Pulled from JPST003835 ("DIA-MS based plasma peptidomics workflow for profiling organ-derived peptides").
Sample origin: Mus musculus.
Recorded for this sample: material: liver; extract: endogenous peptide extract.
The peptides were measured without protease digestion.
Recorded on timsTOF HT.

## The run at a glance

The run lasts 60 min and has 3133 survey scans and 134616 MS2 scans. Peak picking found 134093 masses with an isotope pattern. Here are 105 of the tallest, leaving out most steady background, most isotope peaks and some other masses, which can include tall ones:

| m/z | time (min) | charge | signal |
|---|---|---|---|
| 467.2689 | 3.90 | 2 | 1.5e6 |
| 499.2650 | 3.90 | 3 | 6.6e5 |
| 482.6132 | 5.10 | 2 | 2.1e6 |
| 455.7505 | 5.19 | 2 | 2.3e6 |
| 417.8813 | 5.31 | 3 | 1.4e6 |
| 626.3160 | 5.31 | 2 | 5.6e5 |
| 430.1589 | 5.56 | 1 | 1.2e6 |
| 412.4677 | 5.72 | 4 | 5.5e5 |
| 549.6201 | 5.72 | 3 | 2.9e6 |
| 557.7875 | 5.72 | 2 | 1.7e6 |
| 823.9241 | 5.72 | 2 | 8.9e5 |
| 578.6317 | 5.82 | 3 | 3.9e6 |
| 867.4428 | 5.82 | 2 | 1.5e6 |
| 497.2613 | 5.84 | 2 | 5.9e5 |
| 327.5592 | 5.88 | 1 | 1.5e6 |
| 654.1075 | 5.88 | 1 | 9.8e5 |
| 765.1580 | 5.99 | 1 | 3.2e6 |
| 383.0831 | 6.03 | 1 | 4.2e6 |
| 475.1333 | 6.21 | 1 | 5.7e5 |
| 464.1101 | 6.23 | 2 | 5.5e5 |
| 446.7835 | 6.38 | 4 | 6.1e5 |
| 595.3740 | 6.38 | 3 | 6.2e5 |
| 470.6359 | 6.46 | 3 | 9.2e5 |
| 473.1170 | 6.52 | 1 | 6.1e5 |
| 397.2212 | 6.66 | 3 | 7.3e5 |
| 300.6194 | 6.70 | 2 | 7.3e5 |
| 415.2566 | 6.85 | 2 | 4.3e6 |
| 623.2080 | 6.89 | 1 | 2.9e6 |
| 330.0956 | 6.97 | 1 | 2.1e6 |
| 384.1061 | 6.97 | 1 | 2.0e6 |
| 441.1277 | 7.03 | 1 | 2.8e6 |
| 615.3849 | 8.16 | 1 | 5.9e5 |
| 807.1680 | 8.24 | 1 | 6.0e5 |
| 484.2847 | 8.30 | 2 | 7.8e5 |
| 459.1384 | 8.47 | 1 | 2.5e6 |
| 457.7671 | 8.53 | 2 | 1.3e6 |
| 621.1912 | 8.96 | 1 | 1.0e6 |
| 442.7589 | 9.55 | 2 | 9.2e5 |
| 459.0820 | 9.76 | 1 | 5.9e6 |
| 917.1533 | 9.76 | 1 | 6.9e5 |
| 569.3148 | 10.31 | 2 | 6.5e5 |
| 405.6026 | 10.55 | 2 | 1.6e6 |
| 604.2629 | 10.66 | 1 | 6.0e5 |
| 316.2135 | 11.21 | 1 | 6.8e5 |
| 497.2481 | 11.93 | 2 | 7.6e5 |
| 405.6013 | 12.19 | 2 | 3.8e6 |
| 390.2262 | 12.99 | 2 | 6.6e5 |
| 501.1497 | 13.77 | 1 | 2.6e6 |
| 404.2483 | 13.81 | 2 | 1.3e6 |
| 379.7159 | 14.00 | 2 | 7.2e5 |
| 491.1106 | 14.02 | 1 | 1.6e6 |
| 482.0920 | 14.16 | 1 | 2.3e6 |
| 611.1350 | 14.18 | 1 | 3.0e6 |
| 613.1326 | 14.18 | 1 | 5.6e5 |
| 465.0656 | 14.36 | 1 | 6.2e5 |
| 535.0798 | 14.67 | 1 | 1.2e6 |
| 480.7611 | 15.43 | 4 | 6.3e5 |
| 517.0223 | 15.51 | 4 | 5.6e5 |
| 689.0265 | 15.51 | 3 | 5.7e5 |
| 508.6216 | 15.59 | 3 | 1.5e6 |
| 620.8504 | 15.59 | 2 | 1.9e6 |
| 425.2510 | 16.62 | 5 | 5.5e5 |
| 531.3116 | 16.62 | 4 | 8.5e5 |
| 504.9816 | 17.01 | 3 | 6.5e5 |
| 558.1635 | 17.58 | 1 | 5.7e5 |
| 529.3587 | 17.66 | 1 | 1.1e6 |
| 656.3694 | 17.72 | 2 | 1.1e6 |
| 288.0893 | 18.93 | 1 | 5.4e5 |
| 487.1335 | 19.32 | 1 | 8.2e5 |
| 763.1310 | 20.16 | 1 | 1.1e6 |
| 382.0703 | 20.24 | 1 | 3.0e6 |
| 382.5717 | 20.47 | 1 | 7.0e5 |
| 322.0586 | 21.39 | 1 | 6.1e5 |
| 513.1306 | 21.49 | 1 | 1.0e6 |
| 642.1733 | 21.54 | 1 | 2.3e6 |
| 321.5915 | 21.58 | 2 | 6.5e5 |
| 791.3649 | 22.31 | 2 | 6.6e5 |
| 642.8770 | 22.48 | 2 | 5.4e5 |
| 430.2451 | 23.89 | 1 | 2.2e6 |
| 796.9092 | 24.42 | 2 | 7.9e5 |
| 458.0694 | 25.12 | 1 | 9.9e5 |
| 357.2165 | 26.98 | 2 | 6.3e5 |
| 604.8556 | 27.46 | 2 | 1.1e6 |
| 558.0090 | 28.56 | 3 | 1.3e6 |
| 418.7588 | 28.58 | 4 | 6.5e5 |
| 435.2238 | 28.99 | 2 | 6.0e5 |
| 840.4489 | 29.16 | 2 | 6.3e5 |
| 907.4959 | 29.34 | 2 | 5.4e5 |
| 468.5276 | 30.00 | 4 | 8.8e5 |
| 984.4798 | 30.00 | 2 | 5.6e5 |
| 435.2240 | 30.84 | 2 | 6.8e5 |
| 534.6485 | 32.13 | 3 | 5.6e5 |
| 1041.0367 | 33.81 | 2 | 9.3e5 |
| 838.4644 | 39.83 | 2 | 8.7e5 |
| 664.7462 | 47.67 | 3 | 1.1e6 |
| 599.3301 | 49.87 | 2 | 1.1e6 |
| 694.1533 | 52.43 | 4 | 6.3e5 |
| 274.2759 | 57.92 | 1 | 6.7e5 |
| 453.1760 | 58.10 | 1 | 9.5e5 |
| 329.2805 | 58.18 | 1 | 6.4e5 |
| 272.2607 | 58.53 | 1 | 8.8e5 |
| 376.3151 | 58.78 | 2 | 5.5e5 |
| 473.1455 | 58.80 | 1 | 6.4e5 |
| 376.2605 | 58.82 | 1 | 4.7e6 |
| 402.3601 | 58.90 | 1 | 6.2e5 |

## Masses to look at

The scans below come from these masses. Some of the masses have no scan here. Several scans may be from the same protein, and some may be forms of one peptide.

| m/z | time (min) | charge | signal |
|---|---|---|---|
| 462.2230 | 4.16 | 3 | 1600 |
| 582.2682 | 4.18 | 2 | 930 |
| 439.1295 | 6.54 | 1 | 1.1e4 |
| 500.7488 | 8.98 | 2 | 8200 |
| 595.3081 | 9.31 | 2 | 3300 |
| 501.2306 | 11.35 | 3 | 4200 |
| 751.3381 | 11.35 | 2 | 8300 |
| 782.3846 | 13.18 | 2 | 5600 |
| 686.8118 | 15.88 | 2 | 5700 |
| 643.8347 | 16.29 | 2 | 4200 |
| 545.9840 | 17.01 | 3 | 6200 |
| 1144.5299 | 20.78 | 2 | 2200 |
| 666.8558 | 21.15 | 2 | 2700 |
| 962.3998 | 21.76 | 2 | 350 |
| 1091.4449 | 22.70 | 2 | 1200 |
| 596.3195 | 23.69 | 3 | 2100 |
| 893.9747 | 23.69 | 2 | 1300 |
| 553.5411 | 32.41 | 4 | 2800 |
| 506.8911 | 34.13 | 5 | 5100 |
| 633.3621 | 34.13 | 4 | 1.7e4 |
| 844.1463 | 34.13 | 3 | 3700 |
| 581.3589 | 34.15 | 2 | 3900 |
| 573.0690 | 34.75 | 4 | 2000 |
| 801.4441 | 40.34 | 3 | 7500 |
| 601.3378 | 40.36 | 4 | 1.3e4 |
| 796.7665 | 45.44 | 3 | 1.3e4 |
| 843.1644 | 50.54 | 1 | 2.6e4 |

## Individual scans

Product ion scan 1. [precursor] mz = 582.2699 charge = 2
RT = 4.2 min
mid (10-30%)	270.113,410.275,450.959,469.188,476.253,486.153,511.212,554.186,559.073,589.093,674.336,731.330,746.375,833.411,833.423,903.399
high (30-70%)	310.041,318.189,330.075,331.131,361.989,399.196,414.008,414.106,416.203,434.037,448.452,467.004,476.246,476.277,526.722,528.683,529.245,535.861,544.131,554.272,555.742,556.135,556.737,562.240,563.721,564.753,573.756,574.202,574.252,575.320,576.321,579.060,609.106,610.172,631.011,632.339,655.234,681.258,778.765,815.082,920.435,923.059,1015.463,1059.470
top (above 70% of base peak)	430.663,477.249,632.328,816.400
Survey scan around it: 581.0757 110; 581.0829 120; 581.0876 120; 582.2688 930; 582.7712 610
Call: NESSNGVSANGK (very strong, 99%)
Source protein: Glycogen phosphorylase, liver form (Pygl, Q9ET01)
Fragment matches:
b(3)	331.131
y(5)	476.246
prec-NH3 2+	573.756
y(6)	575.320
y(7)	632.339
y(8)	746.375
y(9)-NH3	816.400
y(9)	833.411
y(10)-NH3	903.399
y(10)	920.435

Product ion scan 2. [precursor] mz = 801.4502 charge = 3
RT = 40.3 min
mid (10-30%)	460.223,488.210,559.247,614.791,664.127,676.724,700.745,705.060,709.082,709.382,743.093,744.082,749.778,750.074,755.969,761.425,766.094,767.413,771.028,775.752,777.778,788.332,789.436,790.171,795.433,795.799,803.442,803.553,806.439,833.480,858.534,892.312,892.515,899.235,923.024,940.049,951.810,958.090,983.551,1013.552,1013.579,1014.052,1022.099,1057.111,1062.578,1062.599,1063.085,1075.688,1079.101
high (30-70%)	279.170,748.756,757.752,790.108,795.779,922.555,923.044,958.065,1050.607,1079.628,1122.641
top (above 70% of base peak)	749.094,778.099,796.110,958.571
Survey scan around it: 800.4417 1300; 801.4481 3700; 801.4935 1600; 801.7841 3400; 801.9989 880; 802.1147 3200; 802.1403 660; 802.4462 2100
Call: ASSGGQAEQLDALVKKDKVVVFL (strong, 90%)
Source protein: Glutaredoxin-related protein 5, mitochondrial (Glrx5, Q80Y14)
Fragment matches:
y(2)	279.170
b(6)	488.210
b(7)	559.247
y(21) 3+	748.756
y(21) 3+ isotope	749.094
prec-H2O 3+	795.433
prec-NH3 3+	795.779
prec-NH3 3+ isotope	796.110
y(16) 2+	922.555
y(17) 2+	958.065
y(17) 2+ isotope	958.571
y(18)-NH3 2+	1013.579
y(18) 2+	1022.099
y(19) 2+	1050.607
b(21) 2+	1062.578
b(21) 2+ isotope	1063.085
y(9)	1075.688
y(21) 2+	1122.641

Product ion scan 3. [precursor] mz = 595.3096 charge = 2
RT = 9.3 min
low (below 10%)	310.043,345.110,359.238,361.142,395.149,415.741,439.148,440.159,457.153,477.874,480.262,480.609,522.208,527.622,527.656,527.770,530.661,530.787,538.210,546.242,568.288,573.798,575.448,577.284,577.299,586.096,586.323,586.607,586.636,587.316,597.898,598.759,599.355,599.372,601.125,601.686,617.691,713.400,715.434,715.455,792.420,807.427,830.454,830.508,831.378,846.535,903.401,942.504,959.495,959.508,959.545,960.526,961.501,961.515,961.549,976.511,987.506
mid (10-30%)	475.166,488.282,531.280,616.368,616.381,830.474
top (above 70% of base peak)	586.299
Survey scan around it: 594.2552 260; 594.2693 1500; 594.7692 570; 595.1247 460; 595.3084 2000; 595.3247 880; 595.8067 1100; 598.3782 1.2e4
Call: ETEDVKEAIR (very strong, 99%)
Source protein: Cytochrome b-c1 complex subunit 7 (Uqcrb, Q9D855)
Fragment matches:
y(3)	359.238
y(7) 2+	415.741
b(4)-H2O	457.153
b(4)	475.166
y(8) 2+	480.262
y(4)	488.282
y(9) 2+	530.787
prec-H2O 2+	586.299
y(5)-NH3	599.355
y(5)	616.381
y(6)	715.455
y(7)	830.474
b(7)	831.378
y(8)-NH3	942.504
y(8)	959.508

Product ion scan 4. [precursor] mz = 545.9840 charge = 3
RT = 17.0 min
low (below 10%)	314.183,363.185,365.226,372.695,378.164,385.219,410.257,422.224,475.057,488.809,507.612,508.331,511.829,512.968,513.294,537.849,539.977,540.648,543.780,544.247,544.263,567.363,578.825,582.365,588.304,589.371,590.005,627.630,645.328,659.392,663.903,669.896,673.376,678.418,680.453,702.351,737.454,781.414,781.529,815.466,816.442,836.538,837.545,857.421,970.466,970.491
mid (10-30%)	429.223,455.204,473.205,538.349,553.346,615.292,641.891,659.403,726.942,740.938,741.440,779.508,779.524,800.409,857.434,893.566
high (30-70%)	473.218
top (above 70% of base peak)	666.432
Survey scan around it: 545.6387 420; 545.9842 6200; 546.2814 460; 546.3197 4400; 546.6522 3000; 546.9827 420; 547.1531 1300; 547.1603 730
Call: VPRTVIIGGKAAPGYH (very strong, 99%)
Source protein: Glycogen phosphorylase, liver form (Pygl, Q9ET01)
Fragment matches:
internal GGKA	314.183
b(8)-NH3 2+	410.257
y(9) 2+	429.223
y(4)-H2O	455.204
y(4)	473.218
b(11)-H2O 2+	537.849
prec-H2O 3+	539.977
y(5)	544.247
b(5)	553.346
internal PRTVI	567.363
b(12) 2+	582.365
y(6)	615.292
b(14) 2+	659.403
b(6)	666.432
b(15) 2+	740.938
b(15) 2+ isotope	741.440
b(7)	779.508
y(8)	800.409
b(8)	836.538
y(9)	857.421
b(9)	893.566

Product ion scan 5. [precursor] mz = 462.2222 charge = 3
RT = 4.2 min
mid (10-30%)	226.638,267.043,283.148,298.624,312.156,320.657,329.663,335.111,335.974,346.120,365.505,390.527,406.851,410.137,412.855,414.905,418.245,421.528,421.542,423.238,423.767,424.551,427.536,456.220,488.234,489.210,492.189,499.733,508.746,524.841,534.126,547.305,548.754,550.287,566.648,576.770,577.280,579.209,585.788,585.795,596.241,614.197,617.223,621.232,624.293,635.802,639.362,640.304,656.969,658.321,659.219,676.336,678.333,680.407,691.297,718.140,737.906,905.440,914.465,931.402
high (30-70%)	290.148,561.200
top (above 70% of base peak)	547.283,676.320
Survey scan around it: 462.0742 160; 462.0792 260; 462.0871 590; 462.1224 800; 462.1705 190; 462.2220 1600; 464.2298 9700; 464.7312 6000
Call: NTHQDIEEKDR (very strong, 99%)
Source protein: ATP-dependent clpX-like chaperone, mitochondrial (Clpx, Q9JHS4)
Fragment matches:
y(2)	290.148
b(5) 2+	298.624
y(5)-H2O 2+	329.663
y(3)	418.245
prec-H2O 3+	456.220
y(4)	547.283
y(9)-NH3 2+	576.770
b(5)-NH3	579.209
b(5)	596.241
y(10) 2+	635.802
y(5)-H2O	658.321
y(5)	676.320

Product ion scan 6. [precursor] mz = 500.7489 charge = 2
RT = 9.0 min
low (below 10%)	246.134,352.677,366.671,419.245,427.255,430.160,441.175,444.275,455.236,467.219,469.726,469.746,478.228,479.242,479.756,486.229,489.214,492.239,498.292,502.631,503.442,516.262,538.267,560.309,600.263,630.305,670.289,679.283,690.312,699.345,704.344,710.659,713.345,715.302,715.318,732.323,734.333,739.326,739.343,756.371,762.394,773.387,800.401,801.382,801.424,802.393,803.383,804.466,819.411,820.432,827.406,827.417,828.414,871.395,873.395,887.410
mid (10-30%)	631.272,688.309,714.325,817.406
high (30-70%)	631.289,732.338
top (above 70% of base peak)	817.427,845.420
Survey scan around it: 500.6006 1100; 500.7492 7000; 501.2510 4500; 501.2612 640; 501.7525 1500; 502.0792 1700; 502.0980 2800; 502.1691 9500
Call: LMRDDTLH (very strong, 99%)
Source protein: Cytochrome b-c1 complex subunit 7 (Uqcrb, Q9D855)
Fragment matches:
b(6) 2+	366.671
y(4)-H2O	467.219
prec-NH3 2+	492.239
b(4)	516.262
y(5)	600.263
b(5)	631.289
a(6)	704.344
b(6)-H2O	714.325
b(6)-NH3	715.302
b(6)	732.338
y(6)-NH3	739.343
y(6)	756.371
a(7)	817.427
b(7)-H2O	827.406
b(7)	845.420
y(7)	887.410

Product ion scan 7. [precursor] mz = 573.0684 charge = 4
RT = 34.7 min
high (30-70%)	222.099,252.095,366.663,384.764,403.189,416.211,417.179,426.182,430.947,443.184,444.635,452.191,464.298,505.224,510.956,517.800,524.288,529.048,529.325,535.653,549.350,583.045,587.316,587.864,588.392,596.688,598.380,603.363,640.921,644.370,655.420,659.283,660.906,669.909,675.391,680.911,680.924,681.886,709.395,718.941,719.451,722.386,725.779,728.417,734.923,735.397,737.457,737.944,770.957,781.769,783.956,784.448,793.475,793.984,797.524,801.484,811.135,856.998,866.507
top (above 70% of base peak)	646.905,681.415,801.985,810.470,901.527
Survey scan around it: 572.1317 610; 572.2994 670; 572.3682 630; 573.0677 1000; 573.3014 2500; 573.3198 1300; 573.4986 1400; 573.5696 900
Call: ASSGGQAEQLDALVKKDKVVVF (weak, 60%)
Source protein: Glutaredoxin-related protein 5, mitochondrial (Glrx5, Q80Y14), if the peptide is right
Fragment matches:
y(12) 2+	680.911
y(13) 2+	737.457
y(14) 2+	801.484
y(14) 2+ isotope	801.985
y(15)-H2O 2+	856.998
y(16) 2+	901.527

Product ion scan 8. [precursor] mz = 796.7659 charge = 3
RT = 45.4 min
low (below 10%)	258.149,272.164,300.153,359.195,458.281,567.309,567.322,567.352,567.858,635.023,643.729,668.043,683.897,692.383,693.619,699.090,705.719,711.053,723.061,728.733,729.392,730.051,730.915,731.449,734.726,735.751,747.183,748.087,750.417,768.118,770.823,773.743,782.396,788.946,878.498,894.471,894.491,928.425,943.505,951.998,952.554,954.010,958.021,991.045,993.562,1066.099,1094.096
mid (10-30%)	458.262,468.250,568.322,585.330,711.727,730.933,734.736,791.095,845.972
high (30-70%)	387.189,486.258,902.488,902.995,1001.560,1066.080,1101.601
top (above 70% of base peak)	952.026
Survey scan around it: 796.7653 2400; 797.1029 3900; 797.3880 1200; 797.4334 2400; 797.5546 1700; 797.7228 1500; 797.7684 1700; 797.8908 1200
Call: SVAEVVNNDPMVGSKLKVIFLE (strong, 90%)
Source protein: Glycogen phosphorylase, liver form (Pygl, Q9ET01)
Fragment matches:
b(3)	258.149
a(4)	359.195
b(4)	387.189
a(5)	458.262
b(5)-H2O	468.250
b(5)	486.258
y(10) 2+	567.352
y(10) 2+ isotope	567.858
b(6)	585.330
y(19) 3+	711.053
y(13) 2+	730.933
y(20) 3+	734.736
prec-NH3 3+	791.095
y(16) 2+	902.488
y(16) 2+ isotope	902.995
y(17)-NH3 2+	943.505
y(17) 2+	952.026
b(19) 2+	991.045
y(18) 2+	1001.560
y(19) 2+	1066.080
y(20) 2+	1101.601

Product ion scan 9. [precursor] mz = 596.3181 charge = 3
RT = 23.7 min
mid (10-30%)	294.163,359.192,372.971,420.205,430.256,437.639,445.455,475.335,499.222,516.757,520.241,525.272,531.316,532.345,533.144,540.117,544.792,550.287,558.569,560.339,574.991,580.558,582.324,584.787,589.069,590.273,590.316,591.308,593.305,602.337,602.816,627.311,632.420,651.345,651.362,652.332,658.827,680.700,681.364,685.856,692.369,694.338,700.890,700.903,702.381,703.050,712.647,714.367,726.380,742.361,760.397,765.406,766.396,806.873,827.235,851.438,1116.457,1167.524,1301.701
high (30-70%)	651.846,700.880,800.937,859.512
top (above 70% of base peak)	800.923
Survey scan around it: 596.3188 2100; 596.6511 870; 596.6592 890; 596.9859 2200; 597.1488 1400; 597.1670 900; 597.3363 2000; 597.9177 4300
Compared with scan 8, the neutral mass is about 601.34 Da lighter. Shifted by that mass, divided by the ion's charge: scan 8's y(13) 2+ to 430.256 (y(8) 2+ here), y(17) 2+ to 651.345 (y(12) 2+ here), y(18) 2+ to 700.880 (y(13) 2+ here), y(19) 2+ to 765.406 (y(14) 2+ here), y(20) 2+ to 800.923 (y(15) 2+ here).
Call: SVAEVVNNDPMVGSKLK (strong, 90%)
Source protein: Glycogen phosphorylase, liver form (Pygl, Q9ET01)
Fragment matches:
y(8) 2+	430.256
y(5)	532.345
y(10) 2+	544.792
prec-H2O 3+	590.316
y(11)-NH3 2+	593.305
y(12) 2+	651.345
y(12) 2+ isotope	651.846
b(7)-H2O	681.364
y(13)-NH3 2+	692.369
y(13) 2+	700.880
y(14) 2+	765.406
y(15) 2+	800.923
y(8)	859.512
y(12)	1301.701

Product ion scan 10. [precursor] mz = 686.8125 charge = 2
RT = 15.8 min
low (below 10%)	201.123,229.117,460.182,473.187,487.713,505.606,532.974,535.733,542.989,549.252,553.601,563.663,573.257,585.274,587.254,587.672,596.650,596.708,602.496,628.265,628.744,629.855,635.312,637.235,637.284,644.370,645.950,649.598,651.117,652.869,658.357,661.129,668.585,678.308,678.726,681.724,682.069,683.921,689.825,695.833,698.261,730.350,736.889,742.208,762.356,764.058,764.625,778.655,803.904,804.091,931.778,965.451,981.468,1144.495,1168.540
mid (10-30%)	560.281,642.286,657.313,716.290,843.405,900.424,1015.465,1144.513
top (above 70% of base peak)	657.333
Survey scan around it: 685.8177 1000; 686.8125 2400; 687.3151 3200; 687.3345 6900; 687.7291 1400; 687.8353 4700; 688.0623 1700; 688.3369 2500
Call: VEEDGWPRQADA (very strong, 99%)
Source protein: ATP-dependent clpX-like chaperone, mitochondrial (Clpx, Q9JHS4)
Fragment matches:
a(2)	201.123
b(2)	229.117
b(4)	473.187
b(9) 2+	549.252
y(5)	560.281
y(11)-H2O 2+	628.265
y(11) 2+	637.284
b(11) 2+	642.286
y(6)	657.333
prec-NH3 2+	678.308
b(6)	716.290
y(7)	843.405
y(8)	900.424
y(9)	1015.465
y(10)	1144.495
b(10)	1168.540

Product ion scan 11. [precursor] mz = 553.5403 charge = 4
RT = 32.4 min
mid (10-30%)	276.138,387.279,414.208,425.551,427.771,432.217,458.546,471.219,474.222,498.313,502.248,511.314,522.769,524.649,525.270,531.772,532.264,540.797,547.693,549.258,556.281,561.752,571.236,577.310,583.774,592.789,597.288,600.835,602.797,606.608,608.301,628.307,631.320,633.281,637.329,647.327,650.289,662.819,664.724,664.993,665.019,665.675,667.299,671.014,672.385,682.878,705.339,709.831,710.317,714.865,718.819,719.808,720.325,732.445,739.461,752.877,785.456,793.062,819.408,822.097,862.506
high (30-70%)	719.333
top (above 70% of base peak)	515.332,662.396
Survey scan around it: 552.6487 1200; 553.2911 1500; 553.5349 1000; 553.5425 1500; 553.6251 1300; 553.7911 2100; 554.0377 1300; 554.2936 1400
Call: SLHTAHATKDMENLFQLVR (very strong, 99%)
Source protein: ATP-dependent (S)-NAD(P)H-hydrate dehydratase (Naxd, Q9CZ42)
Fragment matches:
y(3)	387.279
y(4)-NH3	498.313
y(4)	515.332
b(10)-H2O 2+	522.769
b(10) 2+	531.772
b(11) 2+	597.288
b(6)	647.327
y(5)	662.396
y(17) 3+	671.014
b(13)-H2O 2+	709.831
b(13)-NH3 2+	710.317
b(13) 2+	718.819
b(8)	819.408

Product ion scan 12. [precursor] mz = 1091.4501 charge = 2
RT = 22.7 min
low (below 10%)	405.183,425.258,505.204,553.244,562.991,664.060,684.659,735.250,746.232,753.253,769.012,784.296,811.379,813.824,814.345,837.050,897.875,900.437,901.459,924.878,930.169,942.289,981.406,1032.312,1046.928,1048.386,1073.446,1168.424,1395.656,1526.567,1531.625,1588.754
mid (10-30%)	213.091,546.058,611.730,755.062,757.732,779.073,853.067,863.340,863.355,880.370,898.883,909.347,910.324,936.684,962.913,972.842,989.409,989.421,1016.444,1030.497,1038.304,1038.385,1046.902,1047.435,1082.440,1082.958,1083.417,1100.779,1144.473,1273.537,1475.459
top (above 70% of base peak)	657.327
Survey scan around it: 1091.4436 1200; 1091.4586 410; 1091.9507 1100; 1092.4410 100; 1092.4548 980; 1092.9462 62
Against scan 10, the neutral mass is about 809.28 Da heavier. The peaks in common include that scan's y(6) and y(8). Shifted by that mass, divided by the ion's charge: scan 10's b(2) to 1038.385 (b(9) here), b(11) 2+ to 1046.928 (b(18) 2+ here).
Call: EEEYDSGVEEDGWPRQADA (strong, 90%)
Source protein: ATP-dependent clpX-like chaperone, mitochondrial (Clpx, Q9JHS4)
Fragment matches:
y(6)	657.327
b(6)-H2O	735.250
b(6)	753.253
y(16) 2+	897.875
y(8)	900.437
b(8)	909.347
b(17) 2+	989.409
b(9)	1038.385
b(18) 2+	1046.928
b(18) 2+ isotope	1047.435
prec-H2O 2+	1082.440
y(11)	1273.537

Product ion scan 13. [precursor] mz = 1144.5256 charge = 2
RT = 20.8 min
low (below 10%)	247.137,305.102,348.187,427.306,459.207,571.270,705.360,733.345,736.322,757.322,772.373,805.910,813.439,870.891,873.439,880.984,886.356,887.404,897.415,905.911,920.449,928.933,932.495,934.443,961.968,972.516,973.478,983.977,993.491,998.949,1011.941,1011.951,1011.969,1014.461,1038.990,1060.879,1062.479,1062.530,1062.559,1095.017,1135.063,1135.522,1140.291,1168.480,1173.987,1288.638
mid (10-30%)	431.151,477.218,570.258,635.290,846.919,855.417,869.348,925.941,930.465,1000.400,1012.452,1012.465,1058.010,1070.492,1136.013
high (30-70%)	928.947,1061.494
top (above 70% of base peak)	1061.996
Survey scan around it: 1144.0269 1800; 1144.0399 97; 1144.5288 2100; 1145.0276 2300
Call: unknown

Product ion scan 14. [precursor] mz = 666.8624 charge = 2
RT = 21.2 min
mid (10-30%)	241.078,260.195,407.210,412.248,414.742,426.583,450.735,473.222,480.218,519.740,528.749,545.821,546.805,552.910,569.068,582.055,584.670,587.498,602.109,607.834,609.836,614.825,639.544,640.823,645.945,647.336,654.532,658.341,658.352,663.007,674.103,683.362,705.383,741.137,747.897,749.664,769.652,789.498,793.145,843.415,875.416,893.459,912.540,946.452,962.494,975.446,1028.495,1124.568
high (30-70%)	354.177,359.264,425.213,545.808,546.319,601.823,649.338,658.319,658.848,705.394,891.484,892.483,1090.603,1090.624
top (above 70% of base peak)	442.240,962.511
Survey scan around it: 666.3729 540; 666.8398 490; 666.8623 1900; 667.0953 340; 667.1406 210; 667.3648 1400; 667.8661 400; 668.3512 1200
Call: NQKAWNTMVLK (very strong, 99%)
Source protein: Glycogen phosphorylase, liver form (Pygl, Q9ET01)
Fragment matches:
y(2)	260.195
b(3)-NH3	354.177
y(3)	359.264
b(4)-NH3	425.213
b(4)	442.240
b(9)-NH3 2+	528.749
y(9) 2+	545.808
y(10) 2+	609.836
prec-NH3 2+	658.341
y(6)	705.394
b(7)	843.415
y(8)	962.511
y(9)	1090.603

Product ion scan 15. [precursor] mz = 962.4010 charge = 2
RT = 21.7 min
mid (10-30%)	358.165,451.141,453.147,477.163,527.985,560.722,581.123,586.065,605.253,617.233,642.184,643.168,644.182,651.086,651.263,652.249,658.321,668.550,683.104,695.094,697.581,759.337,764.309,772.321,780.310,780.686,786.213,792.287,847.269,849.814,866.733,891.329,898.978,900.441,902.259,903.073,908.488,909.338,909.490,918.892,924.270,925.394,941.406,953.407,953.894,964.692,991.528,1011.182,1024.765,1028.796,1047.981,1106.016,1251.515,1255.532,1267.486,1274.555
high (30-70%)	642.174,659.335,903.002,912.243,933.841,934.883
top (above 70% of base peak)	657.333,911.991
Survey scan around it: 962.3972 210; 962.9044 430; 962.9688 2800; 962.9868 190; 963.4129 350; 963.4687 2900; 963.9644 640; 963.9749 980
Relative to scan 12, this peptide measures about 258.10 Da lighter. The peaks in common include that scan's y(6) and y(8). Shifted by that mass: that scan's b(8) to 651.263 (b(6) here).
Call: EYDSGVEEDGWPRQADA (strong, 90%)
Source protein: ATP-dependent clpX-like chaperone, mitochondrial (Clpx, Q9JHS4)
Fragment matches:
b(4)-H2O	477.163
b(6)	651.263
y(6)	657.333
b(7)	780.310
b(8)-H2O	891.329
y(8)	900.441
b(8)	909.338
prec-H2O 2+	953.407
prec-NH3 2+	953.894
y(11)-H2O	1255.532
b(11)	1267.486

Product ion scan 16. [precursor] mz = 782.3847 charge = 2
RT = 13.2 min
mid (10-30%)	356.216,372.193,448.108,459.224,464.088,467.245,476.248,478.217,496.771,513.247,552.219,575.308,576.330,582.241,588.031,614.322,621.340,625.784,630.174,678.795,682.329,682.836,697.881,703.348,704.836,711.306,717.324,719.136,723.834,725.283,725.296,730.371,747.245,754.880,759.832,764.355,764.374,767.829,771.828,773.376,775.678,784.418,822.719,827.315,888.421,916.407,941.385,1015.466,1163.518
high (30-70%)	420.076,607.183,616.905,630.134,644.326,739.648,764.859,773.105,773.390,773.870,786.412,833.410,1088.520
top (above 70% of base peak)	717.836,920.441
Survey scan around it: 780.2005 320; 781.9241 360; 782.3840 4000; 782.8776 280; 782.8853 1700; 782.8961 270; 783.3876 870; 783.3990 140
Relative to scan 1, the neutral mass is about 400.23 Da heavier. Recurring here: that scan's y(5), y(6), y(9) and y(10).
Call: ISLSNESSNGVSANGK (strong, 90%)
Source protein: Glycogen phosphorylase, liver form (Pygl, Q9ET01)
Fragment matches:
y(4)-NH3	372.193
y(5)-NH3	459.224
y(5)	476.248
y(6)	575.308
y(7)-H2O	614.322
y(13) 2+	625.784
b(6)	644.326
y(14) 2+	682.329
y(14) 2+ isotope	682.836
y(15)-NH3 2+	717.324
prec-H2O 2+	773.376
prec-NH3 2+	773.870
y(9)	833.410
y(10)	920.441
b(11)	1088.520
y(12)	1163.518

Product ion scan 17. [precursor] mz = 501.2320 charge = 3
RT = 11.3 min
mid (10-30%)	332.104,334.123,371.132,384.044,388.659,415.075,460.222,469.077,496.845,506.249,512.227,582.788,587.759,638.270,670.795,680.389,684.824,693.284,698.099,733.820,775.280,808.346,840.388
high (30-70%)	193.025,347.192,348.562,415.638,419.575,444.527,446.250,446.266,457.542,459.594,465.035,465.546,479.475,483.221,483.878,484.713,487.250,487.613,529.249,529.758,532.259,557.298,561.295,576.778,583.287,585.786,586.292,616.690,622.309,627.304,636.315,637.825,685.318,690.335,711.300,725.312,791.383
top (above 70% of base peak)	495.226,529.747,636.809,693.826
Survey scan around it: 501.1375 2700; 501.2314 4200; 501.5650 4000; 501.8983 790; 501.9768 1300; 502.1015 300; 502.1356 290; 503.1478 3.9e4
Call: DDTLHETEDVKEA (very strong, 99%)
Source protein: Cytochrome b-c1 complex subunit 7 (Uqcrb, Q9D855)
Fragment matches:
b(3)	332.104
y(3)	347.192
y(4)	446.266
prec-H2O 3+	495.226
y(9) 2+	529.249
y(5)	561.295
y(10)-H2O 2+	576.778
y(10) 2+	585.786
y(11)-H2O 2+	627.304
y(11) 2+	636.315
y(12)-H2O 2+	684.824
y(12)-NH3 2+	685.318
y(6)	690.335
b(6)-H2O	693.284
y(12) 2+	693.826
b(6)	711.300
y(7)	791.383

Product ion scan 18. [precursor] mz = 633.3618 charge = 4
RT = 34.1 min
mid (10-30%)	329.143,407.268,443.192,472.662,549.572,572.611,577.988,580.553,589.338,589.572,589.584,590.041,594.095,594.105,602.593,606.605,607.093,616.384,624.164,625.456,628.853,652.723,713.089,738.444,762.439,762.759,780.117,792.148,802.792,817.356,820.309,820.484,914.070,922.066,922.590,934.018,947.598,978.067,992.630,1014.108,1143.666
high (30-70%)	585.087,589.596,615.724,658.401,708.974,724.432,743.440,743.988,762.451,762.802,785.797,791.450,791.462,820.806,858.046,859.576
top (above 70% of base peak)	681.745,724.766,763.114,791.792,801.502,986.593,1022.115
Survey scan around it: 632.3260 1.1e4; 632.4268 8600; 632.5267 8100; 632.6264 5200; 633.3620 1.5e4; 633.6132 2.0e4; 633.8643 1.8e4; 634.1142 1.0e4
Against scan 2, the neutral mass is about 128.09 Da heavier. Moved by the same mass, divided by the ion's charge: scan 2's y(2) to 407.268 (y(3) here), y(16) 2+ to 986.593 (y(17) 2+ here), y(17) 2+ to 1022.115 (y(18) 2+ here), y(21) 3+ to 791.462 (y(22) 3+ here).
Call: ASSGGQAEQLDALVKKDKVVVFLK (very strong, 99%)
Source protein: Glutaredoxin-related protein 5, mitochondrial (Glrx5, Q80Y14)
Fragment matches:
internal QAE	329.143
y(3)	407.268
prec-H2O 4+	628.853
y(18) 3+	681.745
y(19) 3+	724.432
y(20) 3+	743.440
y(13) 2+	743.988
y(21) 3+	762.451
y(22) 3+	791.462
y(22) 3+ isotope	791.792
y(14) 2+	801.502
y(15) 2+	858.046
y(16) 2+	922.066
y(8)	947.598
y(17)-NH3 2+	978.067
y(17) 2+	986.593
y(18) 2+	1022.115

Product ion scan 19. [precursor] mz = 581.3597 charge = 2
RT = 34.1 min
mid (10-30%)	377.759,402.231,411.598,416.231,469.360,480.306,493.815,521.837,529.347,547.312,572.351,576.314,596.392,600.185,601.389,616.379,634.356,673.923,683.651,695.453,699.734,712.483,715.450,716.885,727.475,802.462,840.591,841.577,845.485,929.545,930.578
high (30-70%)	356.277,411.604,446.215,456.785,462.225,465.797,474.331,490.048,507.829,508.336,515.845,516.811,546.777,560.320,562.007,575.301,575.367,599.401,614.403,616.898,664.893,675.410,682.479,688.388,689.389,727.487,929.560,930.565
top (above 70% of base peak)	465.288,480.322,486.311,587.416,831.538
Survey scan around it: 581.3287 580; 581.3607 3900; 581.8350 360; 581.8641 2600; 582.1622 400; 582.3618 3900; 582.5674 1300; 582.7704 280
Call: MAKMIIKLIT (very strong, 99%)
Source protein: Glycogen phosphorylase, liver form (Pygl, Q9ET01) (or a close relative)
Fragment matches:
b(4)	462.225
b(8) 2+	465.288
y(4)	474.331
y(8) 2+	480.322
internal KMII	486.311
y(9) 2+	515.845
b(9) 2+	521.837
a(5)	547.312
prec-H2O 2+	572.351
b(5)	575.301
y(5)	587.416
y(6)-H2O	682.479
b(6)	688.388
y(7)	831.538
b(8)	929.560

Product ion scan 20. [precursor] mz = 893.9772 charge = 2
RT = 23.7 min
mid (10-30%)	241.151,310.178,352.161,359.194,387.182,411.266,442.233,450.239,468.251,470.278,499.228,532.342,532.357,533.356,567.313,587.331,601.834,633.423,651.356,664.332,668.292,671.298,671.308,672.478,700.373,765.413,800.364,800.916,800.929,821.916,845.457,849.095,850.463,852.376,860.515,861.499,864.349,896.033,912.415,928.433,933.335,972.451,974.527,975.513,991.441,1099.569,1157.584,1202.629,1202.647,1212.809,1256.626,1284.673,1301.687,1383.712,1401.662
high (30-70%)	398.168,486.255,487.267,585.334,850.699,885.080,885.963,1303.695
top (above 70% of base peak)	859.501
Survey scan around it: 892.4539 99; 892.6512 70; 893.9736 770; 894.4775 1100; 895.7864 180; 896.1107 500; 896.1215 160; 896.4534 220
Same neutral mass as scan 9, at another charge and at about the same time. The peaks in common include scan 9's y(5), y(8), y(12), y(12) 2+, y(14) 2+ and y(15) 2+.
Call: SVAEVVNNDPMVGSKLK (very strong, 99%)
Source protein: Glycogen phosphorylase, liver form (Pygl, Q9ET01)
Fragment matches:
a(4)	359.194
b(4)	387.182
b(5)-H2O	468.251
b(5)	486.255
y(5)	532.342
b(6)-H2O	567.313
b(6)	585.334
y(12) 2+	651.356
y(14) 2+	765.413
y(15) 2+	800.916
y(16) 2+	850.463
y(8)	859.501
b(9)	928.433
y(9)	974.527
y(11)	1202.629
y(12)-NH3	1284.673
y(12)	1301.687
y(13)-NH3	1383.712

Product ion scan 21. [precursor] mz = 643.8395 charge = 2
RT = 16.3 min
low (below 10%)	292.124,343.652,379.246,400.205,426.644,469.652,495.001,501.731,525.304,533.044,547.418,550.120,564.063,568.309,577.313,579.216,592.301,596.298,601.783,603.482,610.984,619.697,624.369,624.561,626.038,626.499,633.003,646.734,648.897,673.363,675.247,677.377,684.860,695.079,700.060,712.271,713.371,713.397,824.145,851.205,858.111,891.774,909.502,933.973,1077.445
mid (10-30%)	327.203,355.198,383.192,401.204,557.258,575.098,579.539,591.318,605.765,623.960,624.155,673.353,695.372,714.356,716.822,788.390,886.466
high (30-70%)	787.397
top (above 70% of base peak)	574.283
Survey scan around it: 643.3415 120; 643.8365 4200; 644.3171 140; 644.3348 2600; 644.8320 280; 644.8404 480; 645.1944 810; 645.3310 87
Call: EGTIVNVPEKNS (strong, 90%)
Source protein: ATP-dependent clpX-like chaperone, mitochondrial (Clpx, Q9JHS4)
Fragment matches:
internal IVN	327.203
internal PEK	355.198
b(4)-H2O	383.192
b(4)	401.204
y(5)-NH3	557.258
y(5)	574.283
b(11) 2+	591.318
y(6)	673.353
b(7)-H2O	695.372
y(7)	787.397
y(8)	886.466

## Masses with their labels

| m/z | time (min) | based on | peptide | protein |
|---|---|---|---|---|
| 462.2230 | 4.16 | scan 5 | NTHQDIEEKDR | Clpx |
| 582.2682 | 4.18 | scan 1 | NESSNGVSANGK | Pygl |
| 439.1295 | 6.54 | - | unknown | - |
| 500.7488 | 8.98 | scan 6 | LMRDDTLH | Uqcrb |
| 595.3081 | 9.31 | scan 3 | ETEDVKEAIR | Uqcrb |
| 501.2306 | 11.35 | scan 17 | DDTLHETEDVKEA | Uqcrb |
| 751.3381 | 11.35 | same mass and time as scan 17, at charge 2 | DDTLHETEDVKEA | Uqcrb |
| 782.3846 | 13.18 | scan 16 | ISLSNESSNGVSANGK | Pygl |
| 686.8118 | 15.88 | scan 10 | VEEDGWPRQADA | Clpx |
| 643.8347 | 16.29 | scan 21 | EGTIVNVPEKNS | Clpx |
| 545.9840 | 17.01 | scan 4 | VPRTVIIGGKAAPGYH | Pygl |
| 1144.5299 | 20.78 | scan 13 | unknown | - |
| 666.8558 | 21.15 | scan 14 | NQKAWNTMVLK | Pygl |
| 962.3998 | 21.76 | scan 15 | EYDSGVEEDGWPRQADA | Clpx |
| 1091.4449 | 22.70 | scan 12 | EEEYDSGVEEDGWPRQADA | Clpx |
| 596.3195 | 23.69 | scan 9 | SVAEVVNNDPMVGSKLK | Pygl |
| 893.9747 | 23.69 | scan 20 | SVAEVVNNDPMVGSKLK | Pygl |
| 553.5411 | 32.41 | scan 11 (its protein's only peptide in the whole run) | SLHTAHATKDMENLFQLVR | Naxd (rests on one peptide) |
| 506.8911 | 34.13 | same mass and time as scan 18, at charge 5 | ASSGGQAEQLDALVKKDKVVVFLK | Glrx5 |
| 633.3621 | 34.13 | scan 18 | ASSGGQAEQLDALVKKDKVVVFLK | Glrx5 |
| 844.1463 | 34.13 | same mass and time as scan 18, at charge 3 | ASSGGQAEQLDALVKKDKVVVFLK | Glrx5 |
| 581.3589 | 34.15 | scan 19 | MAKMIIKLIT | Pygl (or a close relative) |
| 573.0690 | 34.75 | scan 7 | ASSGGQAEQLDALVKKDKVVVF (uncertain) | Glrx5, if the peptide is right |
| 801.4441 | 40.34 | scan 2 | ASSGGQAEQLDALVKKDKVVVFL | Glrx5 |
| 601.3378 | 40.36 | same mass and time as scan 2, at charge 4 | ASSGGQAEQLDALVKKDKVVVFL | Glrx5 |
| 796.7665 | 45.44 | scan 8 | SVAEVVNNDPMVGSKLKVIFLE | Pygl |
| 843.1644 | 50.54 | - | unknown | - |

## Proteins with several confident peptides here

- Scans 1, 4, 8, 9, 14, 16, 19 and 20: 7 peptides of Glycogen phosphorylase, liver form (Pygl, Q9ET01). These scans cover residues 600-647, 794-804 and 835-850 of its 850 residues. 1 of the peptides could also come from a close relative.
- Scans 2 and 18: 2 peptides of Glutaredoxin-related protein 5, mitochondrial (Glrx5, Q80Y14). These scans cover residues 32-55 of its 152 residues. Scan 7 may belong here too.
- Scans 3, 6 and 17: 3 peptides of Cytochrome b-c1 complex subunit 7 (Uqcrb, Q9D855). These scans cover residues 32-49 of its 111 residues.
- Scans 5, 10, 12, 15 and 21: 5 peptides of ATP-dependent clpX-like chaperone, mitochondrial (Clpx, Q9JHS4). These scans cover residues 390-401, 468-478 and 613-631 of its 634 residues.